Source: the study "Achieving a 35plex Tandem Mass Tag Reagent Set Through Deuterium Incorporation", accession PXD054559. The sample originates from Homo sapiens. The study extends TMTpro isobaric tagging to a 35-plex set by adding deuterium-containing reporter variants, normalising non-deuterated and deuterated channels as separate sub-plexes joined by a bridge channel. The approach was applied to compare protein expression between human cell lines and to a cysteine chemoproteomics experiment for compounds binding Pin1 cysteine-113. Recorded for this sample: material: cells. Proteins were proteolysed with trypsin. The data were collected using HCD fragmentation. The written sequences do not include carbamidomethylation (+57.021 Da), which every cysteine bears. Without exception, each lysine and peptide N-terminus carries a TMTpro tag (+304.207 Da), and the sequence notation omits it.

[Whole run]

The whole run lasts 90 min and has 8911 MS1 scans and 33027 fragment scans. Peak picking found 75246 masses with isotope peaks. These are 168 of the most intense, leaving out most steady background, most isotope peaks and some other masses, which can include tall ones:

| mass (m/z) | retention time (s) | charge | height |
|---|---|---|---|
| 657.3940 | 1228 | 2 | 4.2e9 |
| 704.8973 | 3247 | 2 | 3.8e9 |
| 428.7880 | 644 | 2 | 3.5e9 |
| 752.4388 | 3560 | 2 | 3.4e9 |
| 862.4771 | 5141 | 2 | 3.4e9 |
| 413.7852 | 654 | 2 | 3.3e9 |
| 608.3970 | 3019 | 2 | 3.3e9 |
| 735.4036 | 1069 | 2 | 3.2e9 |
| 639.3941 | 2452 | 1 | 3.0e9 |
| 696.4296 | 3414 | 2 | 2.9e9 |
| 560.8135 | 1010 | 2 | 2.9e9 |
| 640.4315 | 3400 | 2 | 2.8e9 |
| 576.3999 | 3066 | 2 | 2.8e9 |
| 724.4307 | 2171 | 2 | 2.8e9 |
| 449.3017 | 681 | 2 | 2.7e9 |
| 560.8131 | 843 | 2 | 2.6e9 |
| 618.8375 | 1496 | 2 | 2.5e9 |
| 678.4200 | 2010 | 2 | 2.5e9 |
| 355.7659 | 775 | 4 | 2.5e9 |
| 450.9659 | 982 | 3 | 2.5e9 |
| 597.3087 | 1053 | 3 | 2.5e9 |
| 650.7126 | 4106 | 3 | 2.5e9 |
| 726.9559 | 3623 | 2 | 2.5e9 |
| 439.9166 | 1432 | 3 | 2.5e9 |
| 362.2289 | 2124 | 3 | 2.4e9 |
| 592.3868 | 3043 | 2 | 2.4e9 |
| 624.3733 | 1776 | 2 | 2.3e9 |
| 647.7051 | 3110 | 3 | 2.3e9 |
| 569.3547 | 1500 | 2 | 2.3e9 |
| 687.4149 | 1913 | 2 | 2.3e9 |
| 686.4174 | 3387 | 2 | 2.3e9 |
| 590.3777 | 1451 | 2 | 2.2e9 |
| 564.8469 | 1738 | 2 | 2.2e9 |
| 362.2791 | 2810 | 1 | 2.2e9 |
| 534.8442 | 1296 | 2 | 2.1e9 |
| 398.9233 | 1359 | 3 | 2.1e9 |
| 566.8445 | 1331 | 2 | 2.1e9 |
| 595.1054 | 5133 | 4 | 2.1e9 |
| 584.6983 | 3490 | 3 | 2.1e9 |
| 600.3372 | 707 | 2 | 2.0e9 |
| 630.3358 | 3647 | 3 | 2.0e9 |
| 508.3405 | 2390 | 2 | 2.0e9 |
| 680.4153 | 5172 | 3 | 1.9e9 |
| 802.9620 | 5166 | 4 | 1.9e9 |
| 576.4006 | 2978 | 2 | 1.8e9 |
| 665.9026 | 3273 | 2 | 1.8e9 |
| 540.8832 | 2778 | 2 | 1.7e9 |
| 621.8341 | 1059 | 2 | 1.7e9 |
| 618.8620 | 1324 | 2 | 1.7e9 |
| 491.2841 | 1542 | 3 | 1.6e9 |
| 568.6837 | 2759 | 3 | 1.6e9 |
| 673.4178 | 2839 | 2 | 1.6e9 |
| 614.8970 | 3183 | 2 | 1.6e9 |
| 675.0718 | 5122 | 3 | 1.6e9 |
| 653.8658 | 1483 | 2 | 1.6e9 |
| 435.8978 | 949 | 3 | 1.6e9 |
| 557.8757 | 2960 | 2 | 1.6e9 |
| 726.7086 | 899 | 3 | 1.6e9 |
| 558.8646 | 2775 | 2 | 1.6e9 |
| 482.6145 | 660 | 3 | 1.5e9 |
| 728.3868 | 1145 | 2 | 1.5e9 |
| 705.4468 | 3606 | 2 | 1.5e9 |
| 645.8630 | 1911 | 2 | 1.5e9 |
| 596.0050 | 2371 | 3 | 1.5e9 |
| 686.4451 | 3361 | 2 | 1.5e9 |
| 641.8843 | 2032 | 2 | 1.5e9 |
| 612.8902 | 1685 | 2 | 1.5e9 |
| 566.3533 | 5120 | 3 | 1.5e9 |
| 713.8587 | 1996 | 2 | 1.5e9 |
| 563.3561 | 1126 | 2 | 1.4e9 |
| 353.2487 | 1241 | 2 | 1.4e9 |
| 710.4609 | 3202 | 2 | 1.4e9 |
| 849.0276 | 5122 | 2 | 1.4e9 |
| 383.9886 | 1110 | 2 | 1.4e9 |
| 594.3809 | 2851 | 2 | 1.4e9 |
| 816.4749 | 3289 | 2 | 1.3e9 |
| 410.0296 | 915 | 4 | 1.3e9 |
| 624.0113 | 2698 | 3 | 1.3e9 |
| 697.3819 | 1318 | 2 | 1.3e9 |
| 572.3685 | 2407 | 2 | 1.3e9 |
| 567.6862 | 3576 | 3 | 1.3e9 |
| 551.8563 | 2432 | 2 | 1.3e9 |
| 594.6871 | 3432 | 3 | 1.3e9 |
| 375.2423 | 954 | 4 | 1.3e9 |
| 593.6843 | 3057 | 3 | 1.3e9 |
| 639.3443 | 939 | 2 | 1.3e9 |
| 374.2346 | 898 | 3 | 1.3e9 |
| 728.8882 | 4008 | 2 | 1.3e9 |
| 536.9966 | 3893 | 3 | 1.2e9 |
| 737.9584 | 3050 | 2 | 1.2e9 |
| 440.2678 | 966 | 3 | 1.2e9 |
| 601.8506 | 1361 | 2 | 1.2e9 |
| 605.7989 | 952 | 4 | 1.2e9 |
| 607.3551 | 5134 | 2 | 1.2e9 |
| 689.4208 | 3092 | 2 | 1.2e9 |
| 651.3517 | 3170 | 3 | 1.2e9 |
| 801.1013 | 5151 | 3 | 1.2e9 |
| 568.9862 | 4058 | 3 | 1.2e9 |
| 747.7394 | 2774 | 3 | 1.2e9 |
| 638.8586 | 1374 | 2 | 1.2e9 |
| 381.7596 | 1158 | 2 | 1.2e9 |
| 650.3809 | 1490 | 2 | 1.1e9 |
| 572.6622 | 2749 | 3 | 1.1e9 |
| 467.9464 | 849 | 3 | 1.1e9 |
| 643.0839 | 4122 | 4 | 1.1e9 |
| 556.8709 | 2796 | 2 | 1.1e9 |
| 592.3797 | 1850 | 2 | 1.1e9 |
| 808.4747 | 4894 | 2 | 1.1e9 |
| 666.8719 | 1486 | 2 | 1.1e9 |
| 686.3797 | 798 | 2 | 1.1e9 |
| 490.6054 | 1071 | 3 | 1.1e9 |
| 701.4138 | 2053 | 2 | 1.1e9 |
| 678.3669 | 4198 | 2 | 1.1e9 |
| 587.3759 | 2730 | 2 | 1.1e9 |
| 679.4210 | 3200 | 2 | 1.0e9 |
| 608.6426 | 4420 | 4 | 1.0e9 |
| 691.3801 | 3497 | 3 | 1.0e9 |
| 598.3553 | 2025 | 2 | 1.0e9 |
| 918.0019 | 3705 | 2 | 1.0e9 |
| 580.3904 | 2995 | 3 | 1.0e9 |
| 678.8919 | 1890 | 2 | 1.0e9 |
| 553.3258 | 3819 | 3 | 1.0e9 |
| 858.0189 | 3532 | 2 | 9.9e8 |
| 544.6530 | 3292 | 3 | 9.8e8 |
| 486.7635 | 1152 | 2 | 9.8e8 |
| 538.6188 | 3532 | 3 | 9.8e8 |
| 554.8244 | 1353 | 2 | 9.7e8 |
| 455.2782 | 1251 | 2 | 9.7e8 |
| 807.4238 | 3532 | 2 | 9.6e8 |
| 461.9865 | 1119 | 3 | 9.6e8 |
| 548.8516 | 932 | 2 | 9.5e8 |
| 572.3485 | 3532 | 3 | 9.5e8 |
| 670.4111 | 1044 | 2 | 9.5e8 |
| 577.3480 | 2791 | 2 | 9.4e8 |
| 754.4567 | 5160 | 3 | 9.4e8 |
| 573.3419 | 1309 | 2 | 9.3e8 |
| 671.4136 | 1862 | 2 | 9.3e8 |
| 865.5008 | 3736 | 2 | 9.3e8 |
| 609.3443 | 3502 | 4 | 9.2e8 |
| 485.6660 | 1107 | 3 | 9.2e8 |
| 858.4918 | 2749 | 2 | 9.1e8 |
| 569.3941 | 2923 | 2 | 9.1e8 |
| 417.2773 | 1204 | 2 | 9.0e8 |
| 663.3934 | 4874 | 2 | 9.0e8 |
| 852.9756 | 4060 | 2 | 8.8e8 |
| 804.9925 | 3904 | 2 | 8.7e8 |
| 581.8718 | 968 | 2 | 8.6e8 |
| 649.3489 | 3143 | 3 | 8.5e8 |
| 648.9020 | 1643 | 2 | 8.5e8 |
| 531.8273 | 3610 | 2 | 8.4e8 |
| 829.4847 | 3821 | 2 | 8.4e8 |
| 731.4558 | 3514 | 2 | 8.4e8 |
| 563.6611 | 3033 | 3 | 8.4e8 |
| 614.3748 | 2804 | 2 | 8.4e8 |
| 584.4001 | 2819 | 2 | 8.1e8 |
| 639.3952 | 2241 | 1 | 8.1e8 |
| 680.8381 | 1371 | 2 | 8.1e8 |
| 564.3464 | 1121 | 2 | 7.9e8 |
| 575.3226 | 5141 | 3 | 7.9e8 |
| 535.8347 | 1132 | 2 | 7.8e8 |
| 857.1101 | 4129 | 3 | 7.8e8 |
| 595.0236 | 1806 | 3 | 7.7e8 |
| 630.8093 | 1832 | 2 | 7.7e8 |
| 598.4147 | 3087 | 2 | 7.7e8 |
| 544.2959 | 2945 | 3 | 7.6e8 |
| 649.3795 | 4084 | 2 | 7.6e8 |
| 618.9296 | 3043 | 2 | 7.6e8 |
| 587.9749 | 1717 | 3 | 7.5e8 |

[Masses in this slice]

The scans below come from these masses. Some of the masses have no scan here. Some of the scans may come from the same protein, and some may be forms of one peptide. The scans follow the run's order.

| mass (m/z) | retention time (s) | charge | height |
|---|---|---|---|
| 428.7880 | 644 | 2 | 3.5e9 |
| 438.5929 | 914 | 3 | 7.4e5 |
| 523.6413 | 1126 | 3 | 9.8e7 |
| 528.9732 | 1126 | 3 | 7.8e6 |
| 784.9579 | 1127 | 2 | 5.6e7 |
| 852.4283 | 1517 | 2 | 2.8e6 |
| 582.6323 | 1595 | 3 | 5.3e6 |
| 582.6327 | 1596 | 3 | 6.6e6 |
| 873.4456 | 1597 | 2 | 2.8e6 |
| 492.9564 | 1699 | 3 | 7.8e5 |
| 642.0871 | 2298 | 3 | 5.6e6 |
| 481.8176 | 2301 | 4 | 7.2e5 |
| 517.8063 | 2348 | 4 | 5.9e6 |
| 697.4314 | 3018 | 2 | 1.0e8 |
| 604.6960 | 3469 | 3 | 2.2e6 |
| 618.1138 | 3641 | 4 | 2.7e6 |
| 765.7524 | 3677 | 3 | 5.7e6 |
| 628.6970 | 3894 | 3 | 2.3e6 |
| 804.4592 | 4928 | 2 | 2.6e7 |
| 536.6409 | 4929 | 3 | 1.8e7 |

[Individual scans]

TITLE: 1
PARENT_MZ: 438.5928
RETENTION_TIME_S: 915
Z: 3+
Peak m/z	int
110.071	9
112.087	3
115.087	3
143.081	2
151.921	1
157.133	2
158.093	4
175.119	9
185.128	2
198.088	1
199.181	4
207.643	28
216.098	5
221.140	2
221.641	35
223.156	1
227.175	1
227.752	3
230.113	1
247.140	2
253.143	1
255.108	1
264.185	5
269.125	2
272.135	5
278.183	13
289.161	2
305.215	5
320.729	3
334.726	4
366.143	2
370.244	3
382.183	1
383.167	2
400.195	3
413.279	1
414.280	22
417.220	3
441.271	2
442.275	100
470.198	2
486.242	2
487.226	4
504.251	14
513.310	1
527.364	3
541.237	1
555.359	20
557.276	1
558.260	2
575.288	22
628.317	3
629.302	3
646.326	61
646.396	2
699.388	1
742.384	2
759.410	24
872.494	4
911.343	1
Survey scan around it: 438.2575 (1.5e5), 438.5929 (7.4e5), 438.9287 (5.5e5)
Call: HLLAASQNR (0.99)
From: Mediator of RNA polymerase II transcription subunit 12 (MED12, Q93074)
Matched peaks: 110.071: imm. H; 112.087: imm. R-NH3; 115.087: internal AA-CO; 143.081: internal AA; 157.133: internal LA-CO; 158.093: y1-NH3; 175.119: y1; 185.128: internal LA; 198.088: internal SQ-H2O; 199.181: internal LL-CO; 216.098: internal SQ; 221.641: b1++; 227.175: internal LL; 230.113: internal AAS; 272.135: y2-NH3; 278.183: b2++; 289.161: y2; 305.215: whole tag; 334.726: b3++; 370.244: b4++; 400.195: y3-NH3; 414.280: a1; 417.220: y3; 442.275: b1; 486.242: y4-H2O; 487.226: y4-NH3; 504.251: y4; 513.310: b7++; 527.364: a2; 555.359: b2; 557.276: y5-H2O; 558.260: y5-NH3; 575.288: y5; 628.317: y6-H2O; 629.302: y6-NH3; 646.326: y6; 742.384: y7-NH3; 759.410: y7; 872.494: y8

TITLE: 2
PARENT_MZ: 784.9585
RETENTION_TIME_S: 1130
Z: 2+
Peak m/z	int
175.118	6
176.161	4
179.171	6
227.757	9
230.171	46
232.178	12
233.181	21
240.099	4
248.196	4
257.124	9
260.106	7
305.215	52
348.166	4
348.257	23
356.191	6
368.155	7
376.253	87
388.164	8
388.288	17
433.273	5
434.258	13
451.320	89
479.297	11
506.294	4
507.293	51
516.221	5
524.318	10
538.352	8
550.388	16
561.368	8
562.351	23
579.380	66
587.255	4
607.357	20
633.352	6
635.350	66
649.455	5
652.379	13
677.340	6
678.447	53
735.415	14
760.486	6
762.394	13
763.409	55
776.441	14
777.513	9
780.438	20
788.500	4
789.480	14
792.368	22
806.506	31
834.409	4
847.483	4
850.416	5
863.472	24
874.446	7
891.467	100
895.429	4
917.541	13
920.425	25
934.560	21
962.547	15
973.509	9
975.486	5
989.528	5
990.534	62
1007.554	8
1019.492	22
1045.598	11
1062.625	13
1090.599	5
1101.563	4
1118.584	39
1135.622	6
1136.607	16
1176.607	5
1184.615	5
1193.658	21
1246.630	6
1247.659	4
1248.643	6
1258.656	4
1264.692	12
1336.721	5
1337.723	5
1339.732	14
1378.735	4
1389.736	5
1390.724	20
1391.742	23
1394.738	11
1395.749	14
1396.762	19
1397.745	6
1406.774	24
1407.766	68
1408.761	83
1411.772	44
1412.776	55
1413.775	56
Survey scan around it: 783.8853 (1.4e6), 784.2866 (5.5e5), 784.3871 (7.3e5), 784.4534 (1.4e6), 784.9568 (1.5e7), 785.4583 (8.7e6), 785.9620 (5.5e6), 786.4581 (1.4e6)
Call: AMQQQVQK (0.99)
From: Hsp70-binding protein 1 (HSPBP1, Q9NZL4)
Matched peaks: 257.124: internal QQ; 260.106: internal MQ; 305.215: whole tag; 348.257: a1; 356.191: internal QQV; 376.253: b1; 388.164: internal MQQ; 451.320: y1; 479.297: a2; 507.293: b2; 516.221: internal MQQQ; 561.368: y2-H2O; 562.351: y2-NH3; 579.380: y2; 607.357: a3; 635.350: b3; 678.447: y3; 735.415: a4; 763.409: b4; 776.441: p-NH3++; 788.500: y4-H2O; 789.480: y4-NH3; 806.506: y4; 863.472: a5; 874.446: b5-NH3; 891.467: b5; 917.541: y5-NH3; 934.560: y5; 962.547: a6; 973.509: b6-NH3; 990.534: b6; 1045.598: y6-NH3; 1062.625: y6; 1090.599: a7; 1101.563: b7-NH3; 1118.584: b7; 1193.658: y7

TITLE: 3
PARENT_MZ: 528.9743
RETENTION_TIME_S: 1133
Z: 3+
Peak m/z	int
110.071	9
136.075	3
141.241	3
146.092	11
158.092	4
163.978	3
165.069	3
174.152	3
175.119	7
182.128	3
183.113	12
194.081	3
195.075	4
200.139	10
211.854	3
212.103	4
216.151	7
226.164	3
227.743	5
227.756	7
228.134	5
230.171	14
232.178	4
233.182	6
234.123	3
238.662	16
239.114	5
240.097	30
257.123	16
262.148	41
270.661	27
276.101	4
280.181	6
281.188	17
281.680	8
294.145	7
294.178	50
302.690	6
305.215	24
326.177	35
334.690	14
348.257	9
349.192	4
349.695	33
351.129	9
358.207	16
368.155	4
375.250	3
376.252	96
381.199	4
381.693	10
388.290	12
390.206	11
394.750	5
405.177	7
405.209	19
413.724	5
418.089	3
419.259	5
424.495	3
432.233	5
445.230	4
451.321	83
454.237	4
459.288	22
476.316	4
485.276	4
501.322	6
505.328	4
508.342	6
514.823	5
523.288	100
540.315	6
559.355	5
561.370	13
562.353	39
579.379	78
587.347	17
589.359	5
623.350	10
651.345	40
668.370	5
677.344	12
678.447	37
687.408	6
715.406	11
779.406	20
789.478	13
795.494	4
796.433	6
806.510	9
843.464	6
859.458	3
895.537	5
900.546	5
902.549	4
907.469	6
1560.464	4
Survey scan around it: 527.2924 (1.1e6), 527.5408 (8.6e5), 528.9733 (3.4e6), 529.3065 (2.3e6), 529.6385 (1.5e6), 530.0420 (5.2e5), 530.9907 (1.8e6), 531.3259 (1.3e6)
Compared with scan 2, this peptide measures about 16.00 Da heavier. Shared peaks include scan 2's b1, y1, y2, y3 and y4. Moved by the same mass: scan 2's b2 to 523.288, b3 to 651.345, b4 to 779.406, b5 to 907.469.
Call: AM(+15.99)QQQVQK (0.99)
From: Hsp70-binding protein 1 (HSPBP1, Q9NZL4)
Matched peaks: 200.139: internal QV-CO; 226.164: y1++; 228.134: internal QV; 257.123: internal QQ; 276.101: internal M(+15.99)Q; 281.680: y2-NH3++; 305.215: whole tag; 348.257: a1; 376.252: b1; 451.321: y1; 459.288: b2-CH4SO; 523.288: b2; 561.370: y2-H2O; 562.353: y2-NH3; 579.379: y2; 587.347: b3-CH4SO; 623.350: a3; 651.345: b3; 678.447: y3; 715.406: b4-CH4SO; 779.406: b4; 789.478: y4-NH3; 806.510: y4; 843.464: b5-CH4SO; 907.469: b5

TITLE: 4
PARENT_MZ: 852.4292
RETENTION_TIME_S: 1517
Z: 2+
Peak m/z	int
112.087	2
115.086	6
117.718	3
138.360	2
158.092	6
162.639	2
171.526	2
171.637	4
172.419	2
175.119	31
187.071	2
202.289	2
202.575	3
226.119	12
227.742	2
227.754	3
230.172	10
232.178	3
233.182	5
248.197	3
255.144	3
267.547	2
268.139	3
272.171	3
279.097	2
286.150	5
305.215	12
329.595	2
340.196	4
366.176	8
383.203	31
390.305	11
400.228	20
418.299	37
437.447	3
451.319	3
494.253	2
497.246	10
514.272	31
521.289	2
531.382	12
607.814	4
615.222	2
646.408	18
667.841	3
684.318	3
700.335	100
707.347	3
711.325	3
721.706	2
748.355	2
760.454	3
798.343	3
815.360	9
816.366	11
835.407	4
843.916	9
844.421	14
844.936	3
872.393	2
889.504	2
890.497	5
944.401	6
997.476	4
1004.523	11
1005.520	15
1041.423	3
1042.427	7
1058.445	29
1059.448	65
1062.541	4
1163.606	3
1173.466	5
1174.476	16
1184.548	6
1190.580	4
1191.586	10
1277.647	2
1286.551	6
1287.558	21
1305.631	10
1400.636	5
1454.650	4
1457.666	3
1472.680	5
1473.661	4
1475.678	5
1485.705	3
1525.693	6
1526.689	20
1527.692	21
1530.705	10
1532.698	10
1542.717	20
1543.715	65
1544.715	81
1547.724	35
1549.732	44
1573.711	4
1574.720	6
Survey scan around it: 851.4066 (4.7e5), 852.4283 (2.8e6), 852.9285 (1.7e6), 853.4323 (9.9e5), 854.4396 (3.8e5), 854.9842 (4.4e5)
Call: LLDNEDGENPQR (0.99)
From: Mediator of RNA polymerase II transcription subunit 12 (MED12, Q93074)
Matched peaks: 112.087: imm. R-NH3; 158.092: y1-NH3; 175.119: y1; 286.150: y2-NH3; 305.215: whole tag; 383.203: y3-NH3; 390.305: a1; 400.228: y3; 418.299: b1; 497.246: y4-NH3; 514.272: y4; 531.382: b2; 646.408: b3; 700.335: y6; 760.454: b4; 798.343: y7-NH3; 815.360: y7; 843.916: p-NH3++; 844.421: p-NH3++ M+1; 889.504: b5; 944.401: y8; 1004.523: b6; 1041.423: y9-NH3; 1058.445: y9; 1173.466: y10; 1190.580: b8; 1286.551: y11

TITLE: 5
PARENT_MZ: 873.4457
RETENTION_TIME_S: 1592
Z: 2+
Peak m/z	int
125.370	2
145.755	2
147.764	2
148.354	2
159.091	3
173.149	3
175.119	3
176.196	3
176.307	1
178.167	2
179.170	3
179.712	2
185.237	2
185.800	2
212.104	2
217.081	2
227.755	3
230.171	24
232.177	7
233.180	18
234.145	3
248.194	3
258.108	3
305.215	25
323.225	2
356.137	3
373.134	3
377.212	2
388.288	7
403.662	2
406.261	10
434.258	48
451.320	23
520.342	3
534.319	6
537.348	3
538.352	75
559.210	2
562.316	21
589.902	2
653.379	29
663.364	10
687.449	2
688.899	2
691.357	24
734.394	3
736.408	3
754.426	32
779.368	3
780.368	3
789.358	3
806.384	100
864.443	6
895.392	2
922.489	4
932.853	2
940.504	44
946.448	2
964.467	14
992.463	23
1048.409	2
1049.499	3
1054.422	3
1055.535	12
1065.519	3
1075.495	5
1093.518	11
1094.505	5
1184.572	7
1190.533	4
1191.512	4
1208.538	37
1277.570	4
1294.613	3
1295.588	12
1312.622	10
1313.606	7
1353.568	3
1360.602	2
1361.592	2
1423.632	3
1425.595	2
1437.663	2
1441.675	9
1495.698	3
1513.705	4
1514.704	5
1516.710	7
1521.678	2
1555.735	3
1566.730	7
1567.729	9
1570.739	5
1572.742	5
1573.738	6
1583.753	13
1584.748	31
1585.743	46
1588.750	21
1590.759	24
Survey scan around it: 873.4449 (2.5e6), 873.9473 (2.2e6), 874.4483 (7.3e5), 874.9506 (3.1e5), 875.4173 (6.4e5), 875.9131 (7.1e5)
Call: EQEDWTDSK (0.99)
From: Intermembrane lipid transfer protein VPS13C (VPS13C, Q709C8)
Matched peaks: 159.091: imm. W; 217.081: internal TD; 258.108: internal QE; 305.215: whole tag; 373.134: internal QED; 406.261: a1; 434.258: b1; 451.320: y1; 520.342: y2-H2O; 534.319: a2; 538.352: y2; 559.210: internal QEDW; 562.316: b2; 653.379: y3; 663.364: a3; 691.357: b3; 736.408: y4-H2O; 754.426: y4; 789.358: b4-NH3; 806.384: b4; 864.443: p-H2O++; 922.489: y5-H2O; 940.504: y5; 964.467: a5; 992.463: b5; 1055.535: y6; 1065.519: a6; 1075.495: b6-H2O; 1093.518: b6; 1184.572: y7; 1190.533: b7-H2O; 1191.512: b7-NH3; 1208.538: b7; 1277.570: b8-H2O; 1294.613: y8-H2O; 1312.622: y8

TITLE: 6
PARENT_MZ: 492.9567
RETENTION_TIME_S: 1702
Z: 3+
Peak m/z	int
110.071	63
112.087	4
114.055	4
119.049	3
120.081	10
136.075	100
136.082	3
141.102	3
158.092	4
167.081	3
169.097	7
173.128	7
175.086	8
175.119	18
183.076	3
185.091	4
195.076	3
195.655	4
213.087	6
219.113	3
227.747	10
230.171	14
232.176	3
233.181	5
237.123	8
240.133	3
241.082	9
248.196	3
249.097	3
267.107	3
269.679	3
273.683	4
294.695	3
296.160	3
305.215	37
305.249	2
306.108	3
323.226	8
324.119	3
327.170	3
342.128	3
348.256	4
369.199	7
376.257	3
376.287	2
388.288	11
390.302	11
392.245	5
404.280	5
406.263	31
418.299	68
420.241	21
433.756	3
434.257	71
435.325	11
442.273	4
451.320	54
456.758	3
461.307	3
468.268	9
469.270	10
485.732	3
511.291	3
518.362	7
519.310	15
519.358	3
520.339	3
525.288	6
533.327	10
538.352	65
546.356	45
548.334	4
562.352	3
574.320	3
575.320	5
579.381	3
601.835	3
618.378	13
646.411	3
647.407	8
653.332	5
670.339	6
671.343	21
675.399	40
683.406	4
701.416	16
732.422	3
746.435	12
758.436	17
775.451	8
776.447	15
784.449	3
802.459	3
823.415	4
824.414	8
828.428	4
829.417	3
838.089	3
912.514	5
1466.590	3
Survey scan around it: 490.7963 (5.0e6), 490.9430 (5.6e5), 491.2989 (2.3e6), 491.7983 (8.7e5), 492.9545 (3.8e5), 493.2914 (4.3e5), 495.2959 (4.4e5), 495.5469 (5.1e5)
Call: LQETYSK (0.99)
From: Centrosome-associated protein 350 (CEP350, Q5VT06) (or a close relative)
Matched peaks: 136.075: imm. Y; 269.679: y2++; 305.215: whole tag; 390.302: a1; 418.299: b1; 451.320: y1; 518.362: a2; 520.339: y2-H2O; 538.352: y2; 546.356: b2; 647.407: a3; 675.399: b3; 683.406: y3-H2O; 701.416: y3; 758.436: b4-H2O; 776.447: b4; 784.449: y4-H2O; 802.459: y4

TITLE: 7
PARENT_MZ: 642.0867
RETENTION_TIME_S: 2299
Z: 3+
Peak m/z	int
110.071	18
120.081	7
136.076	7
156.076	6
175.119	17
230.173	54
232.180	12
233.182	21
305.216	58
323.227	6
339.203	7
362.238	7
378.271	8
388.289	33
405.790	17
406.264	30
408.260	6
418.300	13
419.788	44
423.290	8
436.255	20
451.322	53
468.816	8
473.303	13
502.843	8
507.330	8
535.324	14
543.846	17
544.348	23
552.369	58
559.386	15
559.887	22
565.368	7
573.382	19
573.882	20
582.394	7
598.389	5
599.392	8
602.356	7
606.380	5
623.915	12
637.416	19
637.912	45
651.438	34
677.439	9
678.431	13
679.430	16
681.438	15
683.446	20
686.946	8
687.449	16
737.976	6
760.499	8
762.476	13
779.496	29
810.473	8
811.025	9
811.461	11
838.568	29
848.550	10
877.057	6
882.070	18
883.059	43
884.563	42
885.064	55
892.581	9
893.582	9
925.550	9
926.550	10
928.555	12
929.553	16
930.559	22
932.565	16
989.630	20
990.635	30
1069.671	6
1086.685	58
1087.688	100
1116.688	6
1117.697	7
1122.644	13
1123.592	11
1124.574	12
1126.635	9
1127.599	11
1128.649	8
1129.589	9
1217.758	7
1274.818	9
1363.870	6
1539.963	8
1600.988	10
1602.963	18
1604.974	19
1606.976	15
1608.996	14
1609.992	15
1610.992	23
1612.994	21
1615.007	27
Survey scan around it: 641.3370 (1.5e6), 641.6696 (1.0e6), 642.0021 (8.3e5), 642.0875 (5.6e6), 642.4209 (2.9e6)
Call: TKPPLQVTK (0.99)
From: Cyclin-dependent kinase 13 (CDK13, Q14004)
Matched peaks: 305.216: whole tag; 339.203: internal PLQ; 378.271: a1; 406.264: b1; 419.788: b2++; 436.255: internal PPLQ; 451.322: y1; 535.324: internal PPLQV; 543.846: y7++; 544.348: y7++ M+1; 552.369: y2; 573.382: b5++; 573.882: b5++ M+1; 637.416: b6++; 651.438: y3; 678.431: b7-NH3++; 686.946: b7++; 762.476: y4-NH3; 779.496: y4; 838.568: b2; 892.581: y5; 893.582: y5 M+1; 989.630: y6; 1086.685: y7

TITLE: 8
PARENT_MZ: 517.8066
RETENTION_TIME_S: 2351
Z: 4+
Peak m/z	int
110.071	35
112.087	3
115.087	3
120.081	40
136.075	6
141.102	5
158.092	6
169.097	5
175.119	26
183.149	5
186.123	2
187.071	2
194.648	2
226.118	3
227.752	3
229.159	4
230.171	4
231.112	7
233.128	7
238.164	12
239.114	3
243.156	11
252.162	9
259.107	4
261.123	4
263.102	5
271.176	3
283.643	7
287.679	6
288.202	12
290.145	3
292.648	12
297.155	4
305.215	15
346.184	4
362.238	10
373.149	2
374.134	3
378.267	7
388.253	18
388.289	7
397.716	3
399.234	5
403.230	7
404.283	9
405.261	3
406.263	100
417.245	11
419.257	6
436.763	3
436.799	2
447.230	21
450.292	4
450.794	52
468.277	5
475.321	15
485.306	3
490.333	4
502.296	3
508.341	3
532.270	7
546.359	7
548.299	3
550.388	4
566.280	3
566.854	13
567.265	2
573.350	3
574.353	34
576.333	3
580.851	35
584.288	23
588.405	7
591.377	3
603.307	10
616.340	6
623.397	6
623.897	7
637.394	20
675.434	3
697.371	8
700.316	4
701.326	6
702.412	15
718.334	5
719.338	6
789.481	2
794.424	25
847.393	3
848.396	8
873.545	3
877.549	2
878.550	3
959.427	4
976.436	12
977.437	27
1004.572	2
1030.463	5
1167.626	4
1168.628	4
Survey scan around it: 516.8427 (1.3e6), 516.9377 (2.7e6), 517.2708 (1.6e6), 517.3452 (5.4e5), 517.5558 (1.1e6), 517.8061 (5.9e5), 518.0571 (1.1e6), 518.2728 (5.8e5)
Call: YKPYLPLHTNGR at M+1 (0.99)
From: Intermembrane lipid transfer protein VPS13C (VPS13C, Q709C8)
Matched peaks: 110.071: imm. H; 112.087: imm. R-NH3; 136.075: imm. Y; 158.092: y1-NH3; 175.119: y1; 233.128: y6+++; 283.643: y5-H2O++; 292.648: y5++; 305.215: whole tag; 346.184: y3; 397.716: y7++; 447.230: y4; 450.794: b2++; 468.277: b1; 566.280: y5-H2O; 567.265: y5-NH3; 580.851: b4++; 584.288: y5; 637.394: b5++; 697.371: y6; 794.424: y7; 1167.626: y10; 1168.628: y10 M+1

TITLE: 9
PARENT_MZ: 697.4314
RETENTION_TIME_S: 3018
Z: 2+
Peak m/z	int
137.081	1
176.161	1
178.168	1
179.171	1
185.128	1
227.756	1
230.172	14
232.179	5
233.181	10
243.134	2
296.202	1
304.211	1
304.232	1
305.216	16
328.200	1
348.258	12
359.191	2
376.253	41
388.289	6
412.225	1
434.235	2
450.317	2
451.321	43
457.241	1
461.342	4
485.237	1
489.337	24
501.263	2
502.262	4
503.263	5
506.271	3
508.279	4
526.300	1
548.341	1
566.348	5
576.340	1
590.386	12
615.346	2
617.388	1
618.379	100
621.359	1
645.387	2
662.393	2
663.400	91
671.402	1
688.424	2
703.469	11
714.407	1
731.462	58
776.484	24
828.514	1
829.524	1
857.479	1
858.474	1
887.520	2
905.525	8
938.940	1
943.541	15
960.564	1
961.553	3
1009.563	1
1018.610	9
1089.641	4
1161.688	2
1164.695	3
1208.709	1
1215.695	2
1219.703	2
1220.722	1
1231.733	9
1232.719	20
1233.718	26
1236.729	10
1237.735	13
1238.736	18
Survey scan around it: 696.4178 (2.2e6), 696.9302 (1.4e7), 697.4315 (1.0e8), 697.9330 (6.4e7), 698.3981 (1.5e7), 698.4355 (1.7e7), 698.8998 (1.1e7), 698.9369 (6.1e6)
Call: AIELDPK (0.45); alternatively ALEDLPK (0.05)
Matched peaks (first sequence): 243.134: internal IE; 305.216: whole tag; 348.258: a1; 376.253: b1; 451.321: y1; 461.342: a2; 489.337: b2; 590.386: a3; 618.379: b3; 645.387: y3-H2O; 663.400: y3; 688.424: p-H2O++; 703.469: a4; 731.462: b4; 776.484: y4; 887.520: y5-H2O; 905.525: y5; 943.541: b6; 1018.610: y6

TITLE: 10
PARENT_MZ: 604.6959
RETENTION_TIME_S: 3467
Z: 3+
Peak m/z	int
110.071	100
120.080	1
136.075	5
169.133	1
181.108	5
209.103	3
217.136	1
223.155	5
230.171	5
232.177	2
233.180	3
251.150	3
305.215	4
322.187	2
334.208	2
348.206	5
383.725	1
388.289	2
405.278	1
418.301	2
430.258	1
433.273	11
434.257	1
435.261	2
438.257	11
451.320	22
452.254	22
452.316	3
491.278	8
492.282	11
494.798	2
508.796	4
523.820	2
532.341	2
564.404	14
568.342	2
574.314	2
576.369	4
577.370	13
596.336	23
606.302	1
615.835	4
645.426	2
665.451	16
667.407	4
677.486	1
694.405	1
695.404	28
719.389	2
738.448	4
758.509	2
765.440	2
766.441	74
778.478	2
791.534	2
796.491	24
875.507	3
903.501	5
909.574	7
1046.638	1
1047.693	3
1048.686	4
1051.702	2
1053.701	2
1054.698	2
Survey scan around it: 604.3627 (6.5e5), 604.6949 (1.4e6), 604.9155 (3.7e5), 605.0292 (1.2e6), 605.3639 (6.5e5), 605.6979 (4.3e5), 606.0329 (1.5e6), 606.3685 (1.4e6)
Call: QYVAHIMTLK (0.99)
From: Intermembrane lipid transfer protein VPS13C (VPS13C, Q709C8)
Matched peaks: 110.071: imm. H; 136.075: imm. Y; 181.108: internal AH-CO; 209.103: internal AH; 223.155: internal HI-CO; 251.150: internal HI; 305.215: whole tag; 322.187: internal AHI; 405.278: a1; 433.273: b1; 451.320: y1; 452.254: b5++; 508.796: b6++; 523.820: y6++; 564.404: y2; 568.342: a2; 574.314: b7++; 596.336: b2; 615.835: b8-H2O++; 665.451: y3; 667.407: a3; 695.404: b3; 738.448: a4; 766.441: b4; 778.478: y4-H2O; 796.491: y4; 875.507: a5; 903.501: b5; 909.574: y5; 1046.638: y6

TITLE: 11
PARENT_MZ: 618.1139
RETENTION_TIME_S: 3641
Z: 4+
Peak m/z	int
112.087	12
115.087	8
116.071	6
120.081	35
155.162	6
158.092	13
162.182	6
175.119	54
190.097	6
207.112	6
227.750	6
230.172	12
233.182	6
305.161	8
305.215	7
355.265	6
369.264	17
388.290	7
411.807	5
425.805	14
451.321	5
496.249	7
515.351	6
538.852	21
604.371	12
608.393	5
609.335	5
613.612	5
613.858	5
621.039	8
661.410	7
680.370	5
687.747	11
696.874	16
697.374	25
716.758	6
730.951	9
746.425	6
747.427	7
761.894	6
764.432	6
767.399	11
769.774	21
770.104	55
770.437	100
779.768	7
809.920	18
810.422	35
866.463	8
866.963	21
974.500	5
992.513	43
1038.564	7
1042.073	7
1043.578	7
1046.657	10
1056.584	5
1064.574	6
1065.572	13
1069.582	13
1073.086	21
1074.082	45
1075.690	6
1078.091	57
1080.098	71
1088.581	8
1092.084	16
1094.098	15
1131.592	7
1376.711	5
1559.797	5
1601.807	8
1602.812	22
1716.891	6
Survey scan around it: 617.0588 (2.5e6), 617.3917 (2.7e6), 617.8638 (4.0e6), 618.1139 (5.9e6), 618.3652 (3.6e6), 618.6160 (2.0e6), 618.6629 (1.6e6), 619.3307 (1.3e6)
Call: KLPEMIRPQSAISSFR at M+1 (0.99)
From: Centrosome-associated protein 350 (CEP350, Q5VT06)
Matched peaks: 112.087: imm. R-NH3; 120.081: imm. F; 158.092: y1-NH3; 175.119: y1; 305.161: y2-NH3; 305.215: whole tag; 369.264: b1++; 425.805: b2++; 496.249: y4; 538.852: b4++; 604.371: b5++; 609.335: y5; 613.612: p-NH3++++; 613.858: p-NH3++++ M+1; 680.370: y6; 696.874: y12++; 697.374: y12++ M+1; 767.399: y7; 809.920: y14++; 810.422: y14++ M+1; 866.463: y15++; 866.963: y15++ M+1; 974.500: y9-H2O; 992.513: y9; 1131.592: y10-NH3; 1601.807: y14-NH3; 1602.812: y14-NH3 M+1

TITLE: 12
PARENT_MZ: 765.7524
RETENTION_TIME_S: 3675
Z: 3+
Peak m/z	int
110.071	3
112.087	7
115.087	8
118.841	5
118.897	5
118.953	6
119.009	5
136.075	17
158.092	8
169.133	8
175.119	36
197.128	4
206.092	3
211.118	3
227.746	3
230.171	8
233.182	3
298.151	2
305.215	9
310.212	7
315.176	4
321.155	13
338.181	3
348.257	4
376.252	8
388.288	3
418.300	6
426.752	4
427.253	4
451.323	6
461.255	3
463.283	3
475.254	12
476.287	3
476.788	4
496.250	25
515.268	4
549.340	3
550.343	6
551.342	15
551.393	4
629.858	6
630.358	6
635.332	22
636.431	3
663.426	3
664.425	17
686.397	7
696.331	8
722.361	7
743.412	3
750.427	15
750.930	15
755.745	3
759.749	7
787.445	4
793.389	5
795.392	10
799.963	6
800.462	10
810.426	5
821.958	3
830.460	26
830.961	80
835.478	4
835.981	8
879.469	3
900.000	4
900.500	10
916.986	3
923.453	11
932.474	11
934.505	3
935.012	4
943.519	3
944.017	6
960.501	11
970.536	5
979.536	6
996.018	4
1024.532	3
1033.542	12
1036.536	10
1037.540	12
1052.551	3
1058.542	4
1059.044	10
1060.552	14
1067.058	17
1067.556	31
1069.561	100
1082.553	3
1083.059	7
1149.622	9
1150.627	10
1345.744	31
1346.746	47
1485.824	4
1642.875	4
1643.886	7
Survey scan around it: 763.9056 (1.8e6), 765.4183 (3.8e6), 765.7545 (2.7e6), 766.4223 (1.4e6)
Call: ASGDSARPVLLQ(+0.98)VAESAYR (0.55); alternatively ASGDSARPVLLQVAESAYR at M+1 (0.30)
A deamidated peptide is hard to tell from a heavier isotope of the unmodified one.
From: Electrogenic aspartate/glutamate antiporter SLC25A13, mitochondrial (SLC25A13, Q9UJS0)
Matched peaks (first sequence): 112.087: imm. R-NH3; 136.075: imm. Y; 158.092: y1-NH3; 169.133: internal PV-CO; 175.119: y1; 197.128: internal PV; 305.215: whole tag; 310.212: internal PVL; 315.176: internal SAR; 321.155: y2-NH3; 338.181: y2; 348.257: a1; 376.252: b1; 463.283: b2; 475.254: b7++; 496.250: y4; 515.268: b8-NH3++; 629.858: b10++; 630.358: b10++ M+1; 635.332: b4; 686.397: b11++; 696.331: y6; 722.361: b5; 743.412: y13-NH3++; 750.930: b12++; 759.749: p-H2O+++; 787.445: y14++; 793.389: b6; 795.392: y7; 800.462: b13++; 821.958: y15-H2O++; 830.961: y15++; 835.981: b14++; 879.469: y16-H2O++; 900.500: b15++; 916.986: y17++; 932.474: b7-NH3; 935.012: b16-H2O++; 944.017: b16++; 960.501: y18++; 970.536: b17-H2O++; 979.536: b17++; 1037.540: y9; 1052.551: b18-NH3++; 1150.627: y10; 1346.746: y12; 1485.824: y13-NH3; 1642.875: y15-H2O; 1643.886: y15-NH3

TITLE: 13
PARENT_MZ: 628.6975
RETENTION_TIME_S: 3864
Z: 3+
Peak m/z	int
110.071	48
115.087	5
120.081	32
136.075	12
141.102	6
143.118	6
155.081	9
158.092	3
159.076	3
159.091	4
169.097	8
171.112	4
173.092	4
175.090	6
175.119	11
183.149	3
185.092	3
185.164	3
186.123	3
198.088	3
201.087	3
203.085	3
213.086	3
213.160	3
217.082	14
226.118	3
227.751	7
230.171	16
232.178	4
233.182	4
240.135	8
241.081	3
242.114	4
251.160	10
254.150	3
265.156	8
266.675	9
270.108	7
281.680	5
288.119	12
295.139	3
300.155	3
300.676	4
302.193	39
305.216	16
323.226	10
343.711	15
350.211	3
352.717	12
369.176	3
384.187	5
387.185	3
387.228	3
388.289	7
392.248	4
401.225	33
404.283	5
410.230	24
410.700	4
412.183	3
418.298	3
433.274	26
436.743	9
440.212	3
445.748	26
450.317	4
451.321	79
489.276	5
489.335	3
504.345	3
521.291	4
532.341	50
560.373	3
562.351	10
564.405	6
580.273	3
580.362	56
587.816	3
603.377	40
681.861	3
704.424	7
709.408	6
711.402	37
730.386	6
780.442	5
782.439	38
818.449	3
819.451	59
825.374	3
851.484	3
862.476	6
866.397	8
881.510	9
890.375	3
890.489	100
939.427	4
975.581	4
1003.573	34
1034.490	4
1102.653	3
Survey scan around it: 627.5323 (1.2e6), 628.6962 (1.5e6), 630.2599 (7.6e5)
Call: QVATDALVAMEK (0.99)
From: RNA-splicing ligase RtcB homolog (RTCB, Q9Y3I0)
Matched peaks: 143.118: internal VA-CO; 155.081: internal AT-H2O; 171.112: internal VA; 173.092: internal AT; 175.090: internal AM-CO; 185.164: internal LV-CO; 203.085: internal AM; 213.160: internal LV; 217.082: internal TD; 270.108: internal ATD-H2O; 281.680: y2-H2O++; 288.119: internal ATD; 300.155: internal DAL; 305.216: whole tag; 387.185: internal VATD; 433.274: b1; 451.321: y1; 504.345: a2; 532.341: b2; 562.351: y2-H2O; 580.362: y2; 603.377: b3; 704.424: b4; 711.402: y3; 782.439: y4; 819.451: b5; 881.510: y5; 890.489: b6; 975.581: a7; 1003.573: b7

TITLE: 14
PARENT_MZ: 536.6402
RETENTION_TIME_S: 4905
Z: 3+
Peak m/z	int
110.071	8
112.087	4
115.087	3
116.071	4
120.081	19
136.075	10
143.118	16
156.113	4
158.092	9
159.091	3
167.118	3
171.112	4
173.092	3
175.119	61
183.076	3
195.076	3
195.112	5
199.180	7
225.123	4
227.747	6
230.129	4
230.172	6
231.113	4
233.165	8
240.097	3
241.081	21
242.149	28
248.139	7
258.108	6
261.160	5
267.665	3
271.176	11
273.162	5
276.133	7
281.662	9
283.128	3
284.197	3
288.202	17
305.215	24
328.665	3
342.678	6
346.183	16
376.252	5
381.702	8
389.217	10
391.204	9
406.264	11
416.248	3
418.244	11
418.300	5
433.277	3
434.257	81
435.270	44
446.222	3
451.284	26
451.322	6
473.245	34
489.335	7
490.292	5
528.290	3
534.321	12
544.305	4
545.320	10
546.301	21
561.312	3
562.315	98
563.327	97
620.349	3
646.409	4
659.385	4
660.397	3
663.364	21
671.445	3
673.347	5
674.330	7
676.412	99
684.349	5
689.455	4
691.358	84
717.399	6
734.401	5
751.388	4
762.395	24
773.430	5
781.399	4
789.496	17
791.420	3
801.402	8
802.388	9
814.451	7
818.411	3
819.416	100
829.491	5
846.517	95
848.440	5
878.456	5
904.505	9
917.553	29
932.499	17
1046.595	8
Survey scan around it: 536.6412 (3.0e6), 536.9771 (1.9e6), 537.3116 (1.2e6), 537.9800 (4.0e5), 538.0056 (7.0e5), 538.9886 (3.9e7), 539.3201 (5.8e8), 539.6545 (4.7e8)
Call: EQEAGLLQFLR (0.99)
From: Hsp70-binding protein 1 (HSPBP1, Q9NZL4)
Matched peaks: 112.087: imm. R-NH3; 120.081: imm. F; 143.118: internal GL-CO; 158.092: y1-NH3; 171.112: internal GL; 175.119: y1; 233.165: internal FL-CO; 240.097: internal QE-H2O; 242.149: internal LQ; 248.139: internal QF-CO; 258.108: internal QE; 261.160: internal FL; 271.176: y2-NH3; 276.133: internal QF; 284.197: internal GLL; 288.202: y2; 305.215: whole tag; 389.217: internal LQF; 406.264: a1; 418.244: y3-NH3; 434.257: b1; 435.270: y3; 534.321: a2; 544.305: b2-H2O; 545.320: y4-H2O; 546.301: y4-NH3; 562.315: b2; 563.327: y4; 659.385: y5-NH3; 663.364: a3; 673.347: b3-H2O; 674.330: b3-NH3; 676.412: y5; 691.358: b3; 734.401: a4; 762.395: b4; 789.496: y6; 791.420: a5; 801.402: b5-H2O; 802.388: b5-NH3; 819.416: b5; 829.491: y7-NH3; 846.517: y7; 904.505: a6; 917.553: y8; 932.499: b6; 1046.595: y9

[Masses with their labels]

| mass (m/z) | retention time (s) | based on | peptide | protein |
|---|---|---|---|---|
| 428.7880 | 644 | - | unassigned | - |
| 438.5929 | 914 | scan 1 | HLLAASQNR | MED12 |
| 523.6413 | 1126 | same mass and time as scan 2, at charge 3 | AMQQQVQK | HSPBP1 |
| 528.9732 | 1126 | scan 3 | AM(+15.99)QQQVQK | HSPBP1 |
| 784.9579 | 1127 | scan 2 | AMQQQVQK | HSPBP1 |
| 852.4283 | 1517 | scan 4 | LLDNEDGENPQR | MED12 |
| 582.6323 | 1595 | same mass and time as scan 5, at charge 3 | EQEDWTDSK | VPS13C |
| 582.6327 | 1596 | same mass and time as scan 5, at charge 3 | EQEDWTDSK | VPS13C |
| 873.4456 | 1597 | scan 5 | EQEDWTDSK | VPS13C |
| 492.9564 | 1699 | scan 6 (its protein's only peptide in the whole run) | LQETYSK | CEP350 (or a close relative) (rests on one peptide) |
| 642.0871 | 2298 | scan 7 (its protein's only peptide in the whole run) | TKPPLQVTK | CDK13 (rests on one peptide) |
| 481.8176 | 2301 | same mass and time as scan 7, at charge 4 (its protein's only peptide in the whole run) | TKPPLQVTK | CDK13 (rests on one peptide) |
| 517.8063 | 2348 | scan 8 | YKPYLPLHTNGR at M+1 | VPS13C |
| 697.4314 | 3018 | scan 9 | AIELDPK (only a guess) | - |
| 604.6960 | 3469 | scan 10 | QYVAHIMTLK | VPS13C |
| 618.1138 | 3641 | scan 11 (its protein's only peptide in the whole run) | KLPEMIRPQSAISSFR at M+1 | CEP350 (rests on one peptide) |
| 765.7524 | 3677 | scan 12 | ASGDSARPVLLQ(+0.98)VAESAYR (uncertain) | SLC25A13 |
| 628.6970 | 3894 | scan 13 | QVATDALVAMEK | RTCB |
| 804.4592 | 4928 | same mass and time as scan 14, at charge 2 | EQEAGLLQFLR | HSPBP1 |
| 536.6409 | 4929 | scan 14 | EQEAGLLQFLR | HSPBP1 |

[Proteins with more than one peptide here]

- Scans 1 and 4: 2 peptides of Mediator of RNA polymerase II transcription subunit 12 (MED12, Q93074). These scans cover residues 1206-1214 and 1330-1341 of its 2177 residues.
- Scans 2, 3 and 14: 2 peptides of Hsp70-binding protein 1 (HSPBP1, Q9NZL4). These scans cover residues 218-228 and 238-245 of its 359 residues.
- Scans 5, 8 and 10: 3 peptides of Intermembrane lipid transfer protein VPS13C (VPS13C, Q709C8). These scans cover residues 360-371, 526-535 and 1919-1927 of its 3753 residues.
- Scans 6 and 11: 2 peptides of Centrosome-associated protein 350 (CEP350, Q5VT06). These scans cover residues 657-663 and 921-936 of its 3117 residues. 1 of the peptides could also come from a close relative.